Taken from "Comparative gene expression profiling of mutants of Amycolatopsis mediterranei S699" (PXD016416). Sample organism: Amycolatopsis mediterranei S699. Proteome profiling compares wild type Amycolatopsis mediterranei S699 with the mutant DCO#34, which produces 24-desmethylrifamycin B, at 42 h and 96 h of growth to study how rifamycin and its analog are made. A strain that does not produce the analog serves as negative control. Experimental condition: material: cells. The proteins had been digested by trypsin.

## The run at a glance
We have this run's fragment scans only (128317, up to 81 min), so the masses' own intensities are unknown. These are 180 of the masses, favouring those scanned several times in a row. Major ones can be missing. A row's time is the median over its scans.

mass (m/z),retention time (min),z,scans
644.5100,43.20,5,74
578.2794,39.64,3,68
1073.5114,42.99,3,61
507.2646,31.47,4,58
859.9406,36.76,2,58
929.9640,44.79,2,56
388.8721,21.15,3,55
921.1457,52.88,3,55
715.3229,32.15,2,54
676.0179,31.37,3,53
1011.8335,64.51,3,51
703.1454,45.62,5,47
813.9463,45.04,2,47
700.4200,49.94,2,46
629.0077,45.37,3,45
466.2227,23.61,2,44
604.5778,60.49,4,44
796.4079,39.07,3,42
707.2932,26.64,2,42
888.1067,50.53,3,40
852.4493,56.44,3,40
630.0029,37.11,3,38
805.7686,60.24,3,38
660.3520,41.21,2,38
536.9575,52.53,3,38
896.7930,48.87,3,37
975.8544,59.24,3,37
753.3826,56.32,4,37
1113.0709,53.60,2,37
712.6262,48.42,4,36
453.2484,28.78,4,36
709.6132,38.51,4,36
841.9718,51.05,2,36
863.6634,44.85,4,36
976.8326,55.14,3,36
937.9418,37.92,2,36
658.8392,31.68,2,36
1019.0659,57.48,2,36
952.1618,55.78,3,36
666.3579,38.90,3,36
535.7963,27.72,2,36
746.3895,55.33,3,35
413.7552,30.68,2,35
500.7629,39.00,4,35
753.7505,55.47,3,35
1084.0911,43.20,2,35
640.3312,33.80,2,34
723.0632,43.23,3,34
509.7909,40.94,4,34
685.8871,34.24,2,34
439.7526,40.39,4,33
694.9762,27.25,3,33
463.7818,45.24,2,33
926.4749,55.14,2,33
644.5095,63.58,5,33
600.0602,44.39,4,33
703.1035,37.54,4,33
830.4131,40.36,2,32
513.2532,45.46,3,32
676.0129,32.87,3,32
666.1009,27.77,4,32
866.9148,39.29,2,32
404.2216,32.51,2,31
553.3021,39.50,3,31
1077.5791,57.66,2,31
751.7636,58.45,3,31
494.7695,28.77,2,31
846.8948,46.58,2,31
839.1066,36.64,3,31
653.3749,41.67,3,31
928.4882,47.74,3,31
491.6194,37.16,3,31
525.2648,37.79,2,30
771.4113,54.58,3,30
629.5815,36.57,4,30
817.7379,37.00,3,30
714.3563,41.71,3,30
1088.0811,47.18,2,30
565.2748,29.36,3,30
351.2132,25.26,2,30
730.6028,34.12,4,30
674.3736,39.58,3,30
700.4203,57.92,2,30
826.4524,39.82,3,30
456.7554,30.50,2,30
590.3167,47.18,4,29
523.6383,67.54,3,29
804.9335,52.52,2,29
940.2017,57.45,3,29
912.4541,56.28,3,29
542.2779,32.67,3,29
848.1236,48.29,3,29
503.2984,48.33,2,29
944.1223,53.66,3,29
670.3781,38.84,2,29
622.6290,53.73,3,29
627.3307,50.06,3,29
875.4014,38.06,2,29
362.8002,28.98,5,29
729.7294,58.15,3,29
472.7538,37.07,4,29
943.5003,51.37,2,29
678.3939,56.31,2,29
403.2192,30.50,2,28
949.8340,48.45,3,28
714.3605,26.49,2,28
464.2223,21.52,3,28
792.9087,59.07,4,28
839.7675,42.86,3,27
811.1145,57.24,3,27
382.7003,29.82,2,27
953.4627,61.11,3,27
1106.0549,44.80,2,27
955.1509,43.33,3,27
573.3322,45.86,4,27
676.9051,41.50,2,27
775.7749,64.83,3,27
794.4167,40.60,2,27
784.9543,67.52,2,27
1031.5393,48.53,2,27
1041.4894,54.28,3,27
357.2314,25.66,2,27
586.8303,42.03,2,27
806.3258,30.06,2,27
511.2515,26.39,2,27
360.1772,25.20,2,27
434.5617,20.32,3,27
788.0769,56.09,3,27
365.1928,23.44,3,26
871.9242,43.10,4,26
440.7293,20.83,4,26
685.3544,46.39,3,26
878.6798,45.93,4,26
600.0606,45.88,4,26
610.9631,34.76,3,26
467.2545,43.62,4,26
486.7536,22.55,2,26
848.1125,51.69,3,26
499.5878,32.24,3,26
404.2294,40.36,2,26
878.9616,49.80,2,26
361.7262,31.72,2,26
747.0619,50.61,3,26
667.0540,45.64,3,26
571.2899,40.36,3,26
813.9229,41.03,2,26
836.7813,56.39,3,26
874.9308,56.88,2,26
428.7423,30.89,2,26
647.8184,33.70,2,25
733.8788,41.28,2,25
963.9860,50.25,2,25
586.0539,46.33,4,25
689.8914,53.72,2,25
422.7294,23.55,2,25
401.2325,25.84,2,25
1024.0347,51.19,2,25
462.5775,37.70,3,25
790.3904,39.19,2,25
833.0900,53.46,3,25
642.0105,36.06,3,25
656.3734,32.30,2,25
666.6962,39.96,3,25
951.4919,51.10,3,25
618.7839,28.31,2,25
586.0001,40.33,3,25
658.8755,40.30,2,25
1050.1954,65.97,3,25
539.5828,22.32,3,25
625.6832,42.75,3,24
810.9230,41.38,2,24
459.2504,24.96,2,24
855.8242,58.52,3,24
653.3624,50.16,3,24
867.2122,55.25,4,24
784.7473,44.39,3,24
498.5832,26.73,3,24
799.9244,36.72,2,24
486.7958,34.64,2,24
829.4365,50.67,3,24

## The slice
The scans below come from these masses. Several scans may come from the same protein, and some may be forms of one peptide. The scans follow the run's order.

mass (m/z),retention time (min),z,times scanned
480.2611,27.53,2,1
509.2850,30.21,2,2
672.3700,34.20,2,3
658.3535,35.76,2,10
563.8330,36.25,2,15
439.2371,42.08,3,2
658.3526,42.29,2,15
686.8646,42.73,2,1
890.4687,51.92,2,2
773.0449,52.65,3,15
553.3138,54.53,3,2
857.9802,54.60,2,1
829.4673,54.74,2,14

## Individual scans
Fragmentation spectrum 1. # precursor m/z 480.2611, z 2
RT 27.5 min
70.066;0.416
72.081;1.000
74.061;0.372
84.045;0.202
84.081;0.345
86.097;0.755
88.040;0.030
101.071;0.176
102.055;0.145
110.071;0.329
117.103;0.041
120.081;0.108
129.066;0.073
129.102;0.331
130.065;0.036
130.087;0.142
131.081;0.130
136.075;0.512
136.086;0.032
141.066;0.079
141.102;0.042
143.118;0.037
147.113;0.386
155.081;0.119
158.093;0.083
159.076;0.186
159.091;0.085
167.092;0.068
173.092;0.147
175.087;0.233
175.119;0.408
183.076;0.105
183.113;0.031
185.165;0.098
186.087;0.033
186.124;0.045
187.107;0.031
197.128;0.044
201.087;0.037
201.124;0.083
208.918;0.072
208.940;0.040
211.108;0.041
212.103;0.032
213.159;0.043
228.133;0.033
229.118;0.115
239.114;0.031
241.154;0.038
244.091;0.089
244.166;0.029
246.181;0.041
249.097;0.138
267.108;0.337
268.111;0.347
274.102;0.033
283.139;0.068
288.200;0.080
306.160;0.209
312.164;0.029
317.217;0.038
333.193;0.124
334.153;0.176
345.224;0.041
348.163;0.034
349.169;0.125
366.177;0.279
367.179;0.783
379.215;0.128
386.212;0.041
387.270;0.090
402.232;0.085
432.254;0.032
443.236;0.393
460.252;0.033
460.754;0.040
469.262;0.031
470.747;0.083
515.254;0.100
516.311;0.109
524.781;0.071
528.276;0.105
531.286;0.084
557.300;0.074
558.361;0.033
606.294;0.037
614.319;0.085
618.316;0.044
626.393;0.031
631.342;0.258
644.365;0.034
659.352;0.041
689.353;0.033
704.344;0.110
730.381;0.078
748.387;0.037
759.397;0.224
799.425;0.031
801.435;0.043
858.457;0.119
Fragment assignments: a1 (74.06), immonium Q-NH3 (84.05), immonium K-NH3 (84.08), immonium L/I (86.10), immonium D (88.04), immonium Q (101.07), y1-H2O (129.10), y1-NH3 (130.09), a2 (131.08), b2-H2O (141.07), y1 (147.11), b2 (159.08), b3 (274.10), y3 (317.22), y5 (558.36), y7 (801.44), y8 (858.46)
Proposed peptide: TGDQLQGIK (confidence 90%)
Probable second peptide in the scan: EAGADEVIR, 2+, precursor 480.24. Ions: y1 (175.12), b2 (201.09), y2 (288.20), y3 (387.27), y4 (516.31), y5 (631.34), y7 (759.40)

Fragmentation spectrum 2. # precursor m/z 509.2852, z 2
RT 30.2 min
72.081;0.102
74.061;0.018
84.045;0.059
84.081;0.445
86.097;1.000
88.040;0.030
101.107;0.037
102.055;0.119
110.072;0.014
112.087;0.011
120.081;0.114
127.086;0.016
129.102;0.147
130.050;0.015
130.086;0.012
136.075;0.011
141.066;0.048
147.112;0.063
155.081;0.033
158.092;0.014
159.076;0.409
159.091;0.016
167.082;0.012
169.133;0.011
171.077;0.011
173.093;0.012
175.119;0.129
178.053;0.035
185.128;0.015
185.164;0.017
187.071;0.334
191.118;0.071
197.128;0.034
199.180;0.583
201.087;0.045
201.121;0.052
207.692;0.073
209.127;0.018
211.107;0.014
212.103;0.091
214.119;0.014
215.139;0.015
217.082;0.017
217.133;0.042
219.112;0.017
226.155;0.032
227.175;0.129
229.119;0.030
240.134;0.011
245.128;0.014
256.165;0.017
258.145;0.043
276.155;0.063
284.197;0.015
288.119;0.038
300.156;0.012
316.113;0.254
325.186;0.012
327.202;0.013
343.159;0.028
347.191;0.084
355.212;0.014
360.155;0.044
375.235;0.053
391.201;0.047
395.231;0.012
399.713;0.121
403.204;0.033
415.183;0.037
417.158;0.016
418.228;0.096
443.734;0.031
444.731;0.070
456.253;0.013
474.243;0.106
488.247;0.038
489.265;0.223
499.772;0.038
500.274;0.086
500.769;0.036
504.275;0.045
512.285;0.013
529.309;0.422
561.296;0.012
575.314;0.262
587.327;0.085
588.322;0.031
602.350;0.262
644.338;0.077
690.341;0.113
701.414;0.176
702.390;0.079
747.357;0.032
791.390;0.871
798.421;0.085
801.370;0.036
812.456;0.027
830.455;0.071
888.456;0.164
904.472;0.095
Fragment assignments: immonium V (72.08), immonium T (74.06), immonium E-H2O (84.05), immonium L/I (86.10), immonium D (88.04), immonium E (102.06), immonium R-NH3 (112.09), y1-NH3 (158.09), y1 (175.12), a2 (199.18), b2 (227.18), int TDA (288.12), int AEV (300.16), int DAE (316.11), y3 (375.24), int DAEV (415.18), int TDAE (417.16), y8-H2O^2+ (443.73), p-H2O^2+ (500.27), p-NH3^2+ (500.77), y4 (504.28), y5 (575.31), y6 (690.34), y7 (791.39), y8 (904.47)
Proposed peptide: IITDAEVTR (confidence 99%)

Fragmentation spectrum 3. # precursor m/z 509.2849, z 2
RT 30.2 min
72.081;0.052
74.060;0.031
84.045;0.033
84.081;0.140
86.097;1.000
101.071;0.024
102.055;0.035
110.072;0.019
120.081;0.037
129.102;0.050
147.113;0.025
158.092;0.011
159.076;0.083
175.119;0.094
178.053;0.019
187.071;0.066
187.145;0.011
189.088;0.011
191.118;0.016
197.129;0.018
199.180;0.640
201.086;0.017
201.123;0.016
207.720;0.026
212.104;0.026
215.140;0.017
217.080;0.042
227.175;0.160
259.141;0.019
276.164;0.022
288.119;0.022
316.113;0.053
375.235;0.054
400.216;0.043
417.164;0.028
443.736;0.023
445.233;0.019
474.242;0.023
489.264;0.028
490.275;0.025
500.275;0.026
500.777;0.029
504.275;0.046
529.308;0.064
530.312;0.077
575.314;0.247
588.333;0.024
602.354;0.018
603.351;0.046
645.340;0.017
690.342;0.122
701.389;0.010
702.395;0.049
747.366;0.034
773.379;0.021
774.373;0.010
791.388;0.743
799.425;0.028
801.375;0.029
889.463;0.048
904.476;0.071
The same precursor as scan 2 and at about the same time. Recurring here: scan 2's b2, y1, y3, y4, y5, y6, y7 and y8.
Fragment assignments: immonium V (72.08), immonium T (74.06), immonium E-H2O (84.05), immonium L/I (86.10), immonium E (102.06), y1-NH3 (158.09), int DA-CO (159.08), y1 (175.12), int DA (187.07), int IT-CO (187.15), int TD-CO (189.09), int IT-H2O (197.13), a2 (199.18), int AE (201.09), int VT (201.12), int IT (215.14), int TD (217.08), b2 (227.18), y2-NH3 (259.14), y2 (276.16), int TDA (288.12), int DAE (316.11), y3 (375.24), int TDAE (417.16), y8-H2O^2+ (443.74), p-H2O^2+ (500.28), p-H2O^2+ 13C (500.78), y4 (504.28), y5 (575.31), y6 (690.34), y7-H2O (773.38), y7 (791.39), y8 (904.48)
Proposed peptide: IITDAEVTR (confidence 99%)

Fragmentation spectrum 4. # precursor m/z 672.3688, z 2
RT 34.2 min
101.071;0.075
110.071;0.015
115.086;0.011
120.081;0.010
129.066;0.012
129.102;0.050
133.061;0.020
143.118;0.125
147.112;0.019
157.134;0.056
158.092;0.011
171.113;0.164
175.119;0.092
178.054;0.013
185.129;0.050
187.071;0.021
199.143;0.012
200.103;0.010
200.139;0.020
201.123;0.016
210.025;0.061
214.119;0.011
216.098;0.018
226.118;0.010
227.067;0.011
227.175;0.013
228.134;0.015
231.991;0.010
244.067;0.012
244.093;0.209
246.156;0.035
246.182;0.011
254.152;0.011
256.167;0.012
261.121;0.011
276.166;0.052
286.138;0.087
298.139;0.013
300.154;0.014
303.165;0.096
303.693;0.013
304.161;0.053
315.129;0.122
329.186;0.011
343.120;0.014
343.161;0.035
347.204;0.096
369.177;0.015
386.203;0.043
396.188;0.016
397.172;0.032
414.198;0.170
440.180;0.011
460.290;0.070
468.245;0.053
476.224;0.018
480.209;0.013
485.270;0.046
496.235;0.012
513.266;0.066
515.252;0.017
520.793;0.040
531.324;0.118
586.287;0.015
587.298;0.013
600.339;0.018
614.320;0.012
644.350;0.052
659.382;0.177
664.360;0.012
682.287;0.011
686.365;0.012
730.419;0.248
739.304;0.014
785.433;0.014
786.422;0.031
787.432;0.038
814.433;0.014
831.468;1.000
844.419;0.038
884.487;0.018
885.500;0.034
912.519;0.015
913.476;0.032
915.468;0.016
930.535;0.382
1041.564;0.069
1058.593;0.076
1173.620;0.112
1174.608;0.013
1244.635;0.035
Fragment assignments: immonium Q (101.07), a2 (143.12), int AL-CO (157.13), y1-NH3 (158.09), b2 (171.11), y1 (175.12), int AL (185.13), int AD (187.07), int AQ (200.10), int QV-CO (200.14), int VT (201.12), int DQ-CO (216.10), int QV (228.13), int DQ (244.09), int ALA (256.17), y2 (276.17), b3 (286.14), int ADQ (315.13), int DQV (343.16), y3 (347.20), a4 (386.20), b4-H2O (396.19), b4-NH3 (397.17), b4 (414.20), y4 (460.29), a5 (485.27), b5-NH3 (496.24), b5 (513.27), y10-H2O^2+ (520.79), y5 (531.32), b6 (614.32), y6 (659.38), y7 (730.42), y8-NH3 (814.43), y8 (831.47), y9-H2O (912.52), y9 (930.54), y10-NH3 (1041.56), y10 (1058.59), y11 (1173.62)
Proposed peptide: VADQVTAQALATR (confidence 99%)

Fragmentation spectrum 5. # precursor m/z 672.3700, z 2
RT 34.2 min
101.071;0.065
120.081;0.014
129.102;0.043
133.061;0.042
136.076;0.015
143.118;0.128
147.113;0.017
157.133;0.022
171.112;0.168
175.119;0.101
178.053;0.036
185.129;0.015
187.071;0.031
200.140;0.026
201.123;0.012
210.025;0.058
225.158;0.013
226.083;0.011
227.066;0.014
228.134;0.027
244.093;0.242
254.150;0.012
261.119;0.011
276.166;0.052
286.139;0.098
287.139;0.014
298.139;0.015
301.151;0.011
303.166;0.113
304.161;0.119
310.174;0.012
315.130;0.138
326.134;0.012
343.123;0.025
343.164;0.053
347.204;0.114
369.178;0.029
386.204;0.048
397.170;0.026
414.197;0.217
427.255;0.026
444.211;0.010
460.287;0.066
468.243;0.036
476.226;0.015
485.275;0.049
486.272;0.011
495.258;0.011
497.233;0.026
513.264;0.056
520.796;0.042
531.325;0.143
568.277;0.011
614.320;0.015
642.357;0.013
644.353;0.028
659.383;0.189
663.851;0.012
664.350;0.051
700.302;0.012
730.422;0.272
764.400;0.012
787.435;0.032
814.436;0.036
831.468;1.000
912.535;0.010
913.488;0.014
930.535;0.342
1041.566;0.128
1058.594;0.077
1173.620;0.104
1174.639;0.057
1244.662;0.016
The same precursor as scan 4 and at about the same time. Shared peaks include scan 4's y4, y5, y6, y7, y8, y9, y10 and y11.
Fragment assignments: immonium Q (101.07), a2 (143.12), int AL-CO (157.13), b2 (171.11), y1 (175.12), int AL (185.13), int AD (187.07), int QV-CO (200.14), int VT (201.12), int QV (228.13), int DQ (244.09), y2 (276.17), b3 (286.14), int TAQ (301.15), int ADQ (315.13), int DQV (343.16), y3 (347.20), a4 (386.20), b4-NH3 (397.17), b4 (414.20), int DQVT (444.21), y4 (460.29), a5 (485.28), b5-H2O (495.26), b5 (513.26), y10-H2O^2+ (520.80), y5 (531.33), b6 (614.32), y6-NH3 (642.36), y6 (659.38), p-NH3^2+ (663.85), y7 (730.42), y8-NH3 (814.44), y8 (831.47), y9 (930.54), y10-NH3 (1041.57), y10 (1058.59), y11 (1173.62), y12 (1244.66)
Proposed peptide: VADQVTAQALATR (confidence 99%)

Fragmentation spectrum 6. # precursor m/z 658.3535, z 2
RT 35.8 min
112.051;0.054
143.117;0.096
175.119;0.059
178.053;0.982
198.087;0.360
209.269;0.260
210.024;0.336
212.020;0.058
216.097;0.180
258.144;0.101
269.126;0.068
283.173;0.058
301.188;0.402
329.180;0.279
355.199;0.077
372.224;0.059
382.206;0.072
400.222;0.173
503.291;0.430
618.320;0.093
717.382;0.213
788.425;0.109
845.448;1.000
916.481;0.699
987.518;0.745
Fragment assignments: y1 (175.12), b3-H2O (198.09), b3 (216.10), int SGL (258.14), a4 (301.19), b4 (329.18), a5 (372.22), b5-H2O (382.21), b5 (400.22), y5 (503.29), y6 (618.32), y7 (717.38), y8 (788.43), y9 (845.45), y10 (916.48), y11 (987.52)
Proposed peptide: ASGLAAGAVDAGISR (confidence 99%)

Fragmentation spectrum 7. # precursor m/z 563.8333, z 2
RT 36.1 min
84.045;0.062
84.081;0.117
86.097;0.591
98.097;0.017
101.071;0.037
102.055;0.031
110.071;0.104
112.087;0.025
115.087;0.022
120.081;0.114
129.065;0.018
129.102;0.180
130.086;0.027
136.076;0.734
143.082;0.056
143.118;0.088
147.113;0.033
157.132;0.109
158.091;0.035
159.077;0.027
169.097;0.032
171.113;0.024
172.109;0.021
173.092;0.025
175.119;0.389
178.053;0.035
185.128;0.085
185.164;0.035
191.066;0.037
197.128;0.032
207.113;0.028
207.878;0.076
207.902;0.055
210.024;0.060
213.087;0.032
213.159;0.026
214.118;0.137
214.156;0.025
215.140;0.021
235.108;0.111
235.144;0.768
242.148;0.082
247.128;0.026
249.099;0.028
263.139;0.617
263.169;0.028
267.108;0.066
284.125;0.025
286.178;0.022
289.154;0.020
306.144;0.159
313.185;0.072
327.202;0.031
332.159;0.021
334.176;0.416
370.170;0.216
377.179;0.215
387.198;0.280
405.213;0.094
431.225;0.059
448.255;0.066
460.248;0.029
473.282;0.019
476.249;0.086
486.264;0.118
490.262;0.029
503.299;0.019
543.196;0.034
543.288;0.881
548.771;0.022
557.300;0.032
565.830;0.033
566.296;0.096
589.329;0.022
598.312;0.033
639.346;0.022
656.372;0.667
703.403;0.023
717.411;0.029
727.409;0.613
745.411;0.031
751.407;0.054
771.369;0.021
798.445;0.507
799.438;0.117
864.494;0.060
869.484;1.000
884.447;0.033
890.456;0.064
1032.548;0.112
Fragment assignments: no ion series assigned
Proposed peptide: not identified

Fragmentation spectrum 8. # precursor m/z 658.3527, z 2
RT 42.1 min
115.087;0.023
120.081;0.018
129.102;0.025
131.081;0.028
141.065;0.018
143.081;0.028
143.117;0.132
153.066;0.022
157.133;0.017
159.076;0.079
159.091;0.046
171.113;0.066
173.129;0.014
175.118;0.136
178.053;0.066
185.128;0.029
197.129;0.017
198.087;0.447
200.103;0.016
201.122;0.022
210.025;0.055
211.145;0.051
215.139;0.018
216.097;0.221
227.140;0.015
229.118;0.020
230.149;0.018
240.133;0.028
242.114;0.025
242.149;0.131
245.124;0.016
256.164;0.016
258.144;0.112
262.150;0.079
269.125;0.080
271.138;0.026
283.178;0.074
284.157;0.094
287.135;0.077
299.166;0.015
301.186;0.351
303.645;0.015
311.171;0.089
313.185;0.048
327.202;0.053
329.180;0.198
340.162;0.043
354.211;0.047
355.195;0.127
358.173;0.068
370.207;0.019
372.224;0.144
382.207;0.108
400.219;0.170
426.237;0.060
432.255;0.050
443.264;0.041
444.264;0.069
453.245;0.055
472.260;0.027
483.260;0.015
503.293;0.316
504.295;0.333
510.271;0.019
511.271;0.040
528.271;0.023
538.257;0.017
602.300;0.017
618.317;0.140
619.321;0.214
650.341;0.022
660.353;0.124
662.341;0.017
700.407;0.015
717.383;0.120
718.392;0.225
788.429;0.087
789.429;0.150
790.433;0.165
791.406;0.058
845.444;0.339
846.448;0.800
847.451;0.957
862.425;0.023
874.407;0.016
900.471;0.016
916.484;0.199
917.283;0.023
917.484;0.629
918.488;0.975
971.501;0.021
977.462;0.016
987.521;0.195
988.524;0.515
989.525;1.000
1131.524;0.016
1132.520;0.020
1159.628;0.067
The same precursor as scan 6, but 6 min later. The peaks in common include scan 6's y1, y5, y6, y7, y8, y9, y10 and y11.
Fragment assignments: a2 (131.08), b2-H2O (141.07), b2 (159.08), y1 (175.12), b3-H2O (198.09), int AAG (200.10), b3 (216.10), int SGL-H2O (240.13), int GLA (242.15), y2-NH3 (245.12), int LAA (256.16), int SGL (258.14), y2 (262.15), int AAGA (271.14), a4 (301.19), b4-H2O (311.17), int GLAA (313.19), b4 (329.18), a5 (372.22), b5-H2O (382.21), b5 (400.22), y4 (432.26), b6-H2O (453.25), y5 (503.29), b7-H2O (510.27), b7 (528.27), y6 (618.32), y7 (717.38), y8 (788.43), y9 (845.44), y10 (916.48), y11 (987.52)
Proposed peptide: ASGLAAGAVDAGISR (confidence 99%)

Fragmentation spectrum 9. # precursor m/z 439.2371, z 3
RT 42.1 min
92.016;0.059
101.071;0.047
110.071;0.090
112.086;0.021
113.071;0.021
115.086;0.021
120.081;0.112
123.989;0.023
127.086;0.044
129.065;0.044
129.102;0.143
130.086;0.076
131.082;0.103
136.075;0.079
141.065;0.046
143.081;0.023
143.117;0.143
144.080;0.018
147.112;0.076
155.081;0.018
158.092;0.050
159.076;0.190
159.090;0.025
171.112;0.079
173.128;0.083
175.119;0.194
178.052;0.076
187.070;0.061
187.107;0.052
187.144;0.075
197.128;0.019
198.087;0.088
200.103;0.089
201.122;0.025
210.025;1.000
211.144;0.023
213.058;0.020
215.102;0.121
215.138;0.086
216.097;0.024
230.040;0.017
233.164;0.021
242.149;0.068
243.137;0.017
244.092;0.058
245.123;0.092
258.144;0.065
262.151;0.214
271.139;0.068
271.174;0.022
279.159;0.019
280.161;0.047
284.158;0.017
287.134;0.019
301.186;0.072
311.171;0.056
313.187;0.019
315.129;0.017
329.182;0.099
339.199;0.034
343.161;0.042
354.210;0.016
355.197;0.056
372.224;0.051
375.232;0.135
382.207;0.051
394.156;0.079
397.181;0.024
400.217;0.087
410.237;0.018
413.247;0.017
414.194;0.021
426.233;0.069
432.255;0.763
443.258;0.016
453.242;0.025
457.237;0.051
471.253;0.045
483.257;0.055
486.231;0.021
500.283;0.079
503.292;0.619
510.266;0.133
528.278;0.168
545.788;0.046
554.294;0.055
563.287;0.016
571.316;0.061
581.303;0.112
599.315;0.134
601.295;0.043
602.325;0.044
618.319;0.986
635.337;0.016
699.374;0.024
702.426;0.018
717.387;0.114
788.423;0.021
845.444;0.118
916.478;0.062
Same neutral mass as scan 8, in a different charge state and at about the same time. The peaks in common include that scan's y2, y4, y5, y6, y7, y8, y9 and y10.
Fragment assignments: int AG-CO (101.07), immonium R-NH3 (112.09), int AA-CO (115.09), int AG (129.07), a2 (131.08), b2-H2O (141.07), int AA (143.08), int GL-CO (143.12), y1-NH3 (158.09), b2 (159.08), int GL (171.11), int IS-CO (173.13), y1 (175.12), int DA (187.07), int VD-CO (187.11), b3-H2O (198.09), int AAG (200.10), int IS (201.12), int VD (215.10), b3 (216.10), int GLA (242.15), int DAG (244.09), y2-NH3 (245.12), int SGL (258.14), y2 (262.15), int AAGA (271.14), a4 (301.19), b4-H2O (311.17), int GLAA (313.19), b4 (329.18), int GAVD (343.16), a5 (372.22), y3 (375.23), b5-H2O (382.21), b5 (400.22), y4 (432.26), a6 (443.26), b6-H2O (453.24), b6 (471.25), a7 (500.28), y5 (503.29), b7-H2O (510.27), b7 (528.28), a8 (571.32), b8-H2O (581.30), b8 (599.32), y6-NH3 (601.30), y6 (618.32), y7-H2O (699.37), y7 (717.39), y8 (788.42), y9 (845.44), y10 (916.48)
Proposed peptide: ASGLAAGAVDAGISR (confidence 99%)

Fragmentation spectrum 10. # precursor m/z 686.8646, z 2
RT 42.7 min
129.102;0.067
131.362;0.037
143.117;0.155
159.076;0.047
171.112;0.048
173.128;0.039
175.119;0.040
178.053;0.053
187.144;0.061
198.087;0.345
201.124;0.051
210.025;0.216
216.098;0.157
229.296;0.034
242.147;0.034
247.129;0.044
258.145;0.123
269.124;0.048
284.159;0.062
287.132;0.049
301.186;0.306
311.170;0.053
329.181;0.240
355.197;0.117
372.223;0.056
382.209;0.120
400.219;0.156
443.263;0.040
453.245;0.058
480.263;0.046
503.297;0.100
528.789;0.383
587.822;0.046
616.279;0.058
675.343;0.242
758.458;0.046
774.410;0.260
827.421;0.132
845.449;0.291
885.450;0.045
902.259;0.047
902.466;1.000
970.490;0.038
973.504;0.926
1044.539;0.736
Relative to scan 6, this peptide measures about 57.02 Da heavier. Shared peaks include scan 6's b3, b4, b5, y1 and y5. Moved by the same mass: scan 6's y6 to 675.34, y7 to 774.41, y8 to 845.45, y9 to 902.47, y10 to 973.50.
Fragment assignments: int GL-CO (143.12), b2 (159.08), int GL (171.11), int IS-CO (173.13), y1 (175.12), b3-H2O (198.09), int IS (201.12), b3 (216.10), int GLA (242.15), int SGL (258.15), a4 (301.19), b4-H2O (311.17), b4 (329.18), a5 (372.22), b5-H2O (382.21), b5 (400.22), b6-H2O (453.25), y5 (503.30), y6 (675.34), y7 (774.41), y8 (845.45), y9-NH3 (885.45), y9 (902.47), y10 (973.50), y11 (1044.54)
Proposed peptide: ASGLAAGAVD(cam)AGISR (confidence 90%)

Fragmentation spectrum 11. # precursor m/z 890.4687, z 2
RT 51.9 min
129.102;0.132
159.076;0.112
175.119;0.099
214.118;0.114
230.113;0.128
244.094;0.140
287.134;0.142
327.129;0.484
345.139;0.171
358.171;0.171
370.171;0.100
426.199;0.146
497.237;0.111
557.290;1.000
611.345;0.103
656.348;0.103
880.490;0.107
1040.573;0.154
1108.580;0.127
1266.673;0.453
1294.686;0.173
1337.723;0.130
Fragment assignments: no ion series assigned
Proposed peptide: unidentified

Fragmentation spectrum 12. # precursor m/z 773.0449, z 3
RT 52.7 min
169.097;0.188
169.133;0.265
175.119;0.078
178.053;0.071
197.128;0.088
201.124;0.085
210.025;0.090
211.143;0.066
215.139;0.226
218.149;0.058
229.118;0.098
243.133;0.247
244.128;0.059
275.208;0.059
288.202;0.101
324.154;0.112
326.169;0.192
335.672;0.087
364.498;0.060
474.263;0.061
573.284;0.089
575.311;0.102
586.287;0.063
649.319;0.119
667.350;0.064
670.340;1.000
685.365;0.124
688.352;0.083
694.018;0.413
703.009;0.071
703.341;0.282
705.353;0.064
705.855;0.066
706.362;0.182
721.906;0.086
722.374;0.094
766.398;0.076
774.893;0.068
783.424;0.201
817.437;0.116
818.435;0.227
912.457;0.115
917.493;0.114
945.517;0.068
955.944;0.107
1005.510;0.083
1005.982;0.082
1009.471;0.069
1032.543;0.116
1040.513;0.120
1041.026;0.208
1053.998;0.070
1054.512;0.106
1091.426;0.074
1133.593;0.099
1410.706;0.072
Fragment assignments: no ion series assigned
Proposed peptide: no confident match

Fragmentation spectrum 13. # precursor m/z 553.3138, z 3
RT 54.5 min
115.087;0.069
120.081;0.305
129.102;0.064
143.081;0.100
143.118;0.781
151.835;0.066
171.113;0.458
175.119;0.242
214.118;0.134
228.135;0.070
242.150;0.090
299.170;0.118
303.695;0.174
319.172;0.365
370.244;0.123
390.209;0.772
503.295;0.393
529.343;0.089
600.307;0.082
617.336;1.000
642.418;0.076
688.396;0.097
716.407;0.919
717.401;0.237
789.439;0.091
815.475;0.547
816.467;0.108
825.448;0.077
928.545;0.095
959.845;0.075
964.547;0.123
Fragment assignments: a2 (143.12), b2 (171.11), y1 (175.12), int VN (214.12), int NL (228.14), b3 (242.15), b4 (299.17), y3 (319.17), y4 (390.21), y5 (503.30), y6-NH3 (600.31), y6 (617.34), y7 (716.41), y8 (815.48), b10-H2O (825.45)
Proposed peptide: GLAGVSGSTLVVNLAGSR (confidence 99%)

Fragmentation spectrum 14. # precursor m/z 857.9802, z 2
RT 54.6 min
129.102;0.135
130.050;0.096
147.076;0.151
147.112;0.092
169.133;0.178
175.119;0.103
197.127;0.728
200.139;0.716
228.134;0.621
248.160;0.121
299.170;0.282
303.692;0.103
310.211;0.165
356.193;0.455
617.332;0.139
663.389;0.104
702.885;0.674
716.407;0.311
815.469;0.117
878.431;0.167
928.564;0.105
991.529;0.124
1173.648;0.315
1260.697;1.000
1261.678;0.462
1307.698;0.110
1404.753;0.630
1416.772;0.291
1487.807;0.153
Relative to scan 13, the neutral mass is about 57.03 Da heavier. Recurring here: that scan's y1, y6, y7 and y8. Shifted by that mass: scan 13's b2 to 228.13, b3 to 299.17, b4 to 356.19.
Fragment assignments: y1 (175.12), a2 (200.14), b2 (228.13), b3 (299.17), b4 (356.19), y6 (617.33), y7 (716.41), y8 (815.47), y9 (928.56), y12 (1173.65), y13 (1260.70), y15 (1416.77), y16 (1487.81)
Proposed peptide: (cam)-GLAGVSGSTLVVNLAGSR (confidence 70%)

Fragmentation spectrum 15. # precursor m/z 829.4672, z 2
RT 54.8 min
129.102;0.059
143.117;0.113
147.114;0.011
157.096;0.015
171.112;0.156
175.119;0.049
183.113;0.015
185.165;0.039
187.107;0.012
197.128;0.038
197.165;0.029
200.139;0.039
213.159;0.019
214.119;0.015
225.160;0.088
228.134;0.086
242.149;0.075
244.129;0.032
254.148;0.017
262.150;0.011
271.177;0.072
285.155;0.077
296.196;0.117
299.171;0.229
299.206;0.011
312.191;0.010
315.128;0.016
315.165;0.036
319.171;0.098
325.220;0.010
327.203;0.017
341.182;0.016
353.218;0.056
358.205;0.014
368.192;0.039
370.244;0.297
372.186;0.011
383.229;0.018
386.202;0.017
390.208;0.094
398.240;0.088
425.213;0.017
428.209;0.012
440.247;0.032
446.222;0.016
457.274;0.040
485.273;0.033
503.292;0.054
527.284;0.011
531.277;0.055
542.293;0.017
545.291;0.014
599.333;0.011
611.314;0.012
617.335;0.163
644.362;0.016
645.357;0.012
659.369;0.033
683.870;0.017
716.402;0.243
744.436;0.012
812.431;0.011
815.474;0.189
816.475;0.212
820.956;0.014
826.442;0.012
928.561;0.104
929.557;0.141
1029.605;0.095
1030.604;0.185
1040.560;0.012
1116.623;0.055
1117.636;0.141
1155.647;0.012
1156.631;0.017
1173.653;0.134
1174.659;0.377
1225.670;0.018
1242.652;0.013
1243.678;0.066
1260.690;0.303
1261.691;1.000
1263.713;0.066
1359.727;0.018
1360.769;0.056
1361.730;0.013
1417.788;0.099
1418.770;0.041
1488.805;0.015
The same neutral mass as scan 13, at another charge and at about the same time. The peaks in common include that scan's b4, y1, y3, y4, y5, y6, y7 and y8.
Fragment assignments: a2 (143.12), b2 (171.11), y1 (175.12), int AGV (228.13), b3 (242.15), int GVS (244.13), y2 (262.15), a4 (271.18), b4 (299.17), int AGVS (315.17), y3 (319.17), int VNL (327.20), a5 (370.24), y4 (390.21), b5 (398.24), a6 (457.27), b6 (485.27), y5 (503.29), b7 (542.29), y6-H2O (599.33), b8-H2O (611.31), y6 (617.34), y7 (716.40), y8 (815.47), p-NH3^2+ (820.96), y9 (928.56), y10 (1029.61), y11 (1116.62), b13 (1155.65), y12-NH3 (1156.63), y12 (1173.65), y13-NH3 (1243.68), y13 (1260.69)
Proposed peptide: GLAGVSGSTLVVNLAGSR (confidence 99%)

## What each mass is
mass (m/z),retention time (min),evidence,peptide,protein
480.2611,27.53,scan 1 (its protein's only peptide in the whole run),TGDQLQGIK,Membrane ATPase/protein kinase (A0A9R0NRR6) (rests on one peptide)
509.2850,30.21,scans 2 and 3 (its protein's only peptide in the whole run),IITDAEVTR,Ferredoxin--NADP reductase (A0A9R0UDB2) (rests on one peptide)
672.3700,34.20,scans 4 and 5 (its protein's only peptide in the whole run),VADQVTAQALATR,"RNA polymerase sigma-70 factor, ECF subfamily protein (A0A9R0NWD6) (rests on one peptide)"
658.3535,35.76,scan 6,ASGLAAGAVDAGISR,Molybdenum cofactor biosynthesis protein (A0A9R0UDL9)
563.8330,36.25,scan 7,unassigned,-
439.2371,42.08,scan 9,ASGLAAGAVDAGISR,Molybdenum cofactor biosynthesis protein (A0A9R0UDL9)
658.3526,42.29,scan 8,ASGLAAGAVDAGISR,Molybdenum cofactor biosynthesis protein (A0A9R0UDL9)
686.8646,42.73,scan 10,ASGLAAGAVD(cam)AGISR,Molybdenum cofactor biosynthesis protein (A0A9R0UDL9)
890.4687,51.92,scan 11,unassigned,-
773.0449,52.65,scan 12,unassigned,-
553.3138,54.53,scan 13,GLAGVSGSTLVVNLAGSR,Molybdenum cofactor biosynthesis protein (A0A9R0UDL9)
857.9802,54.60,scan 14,(cam)-GLAGVSGSTLVVNLAGSR (uncertain),"Molybdenum cofactor biosynthesis protein (A0A9R0UDL9), if the peptide is right"
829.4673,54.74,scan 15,GLAGVSGSTLVVNLAGSR,Molybdenum cofactor biosynthesis protein (A0A9R0UDL9)

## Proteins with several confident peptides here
- Scans 6, 8, 9, 10, 13 and 15: 2 peptides of Molybdenum cofactor biosynthesis protein (RAM_42715, A0A9R0UDL9). These scans cover residues 107-139 of its 166 residues. Scan 14 may belong here too.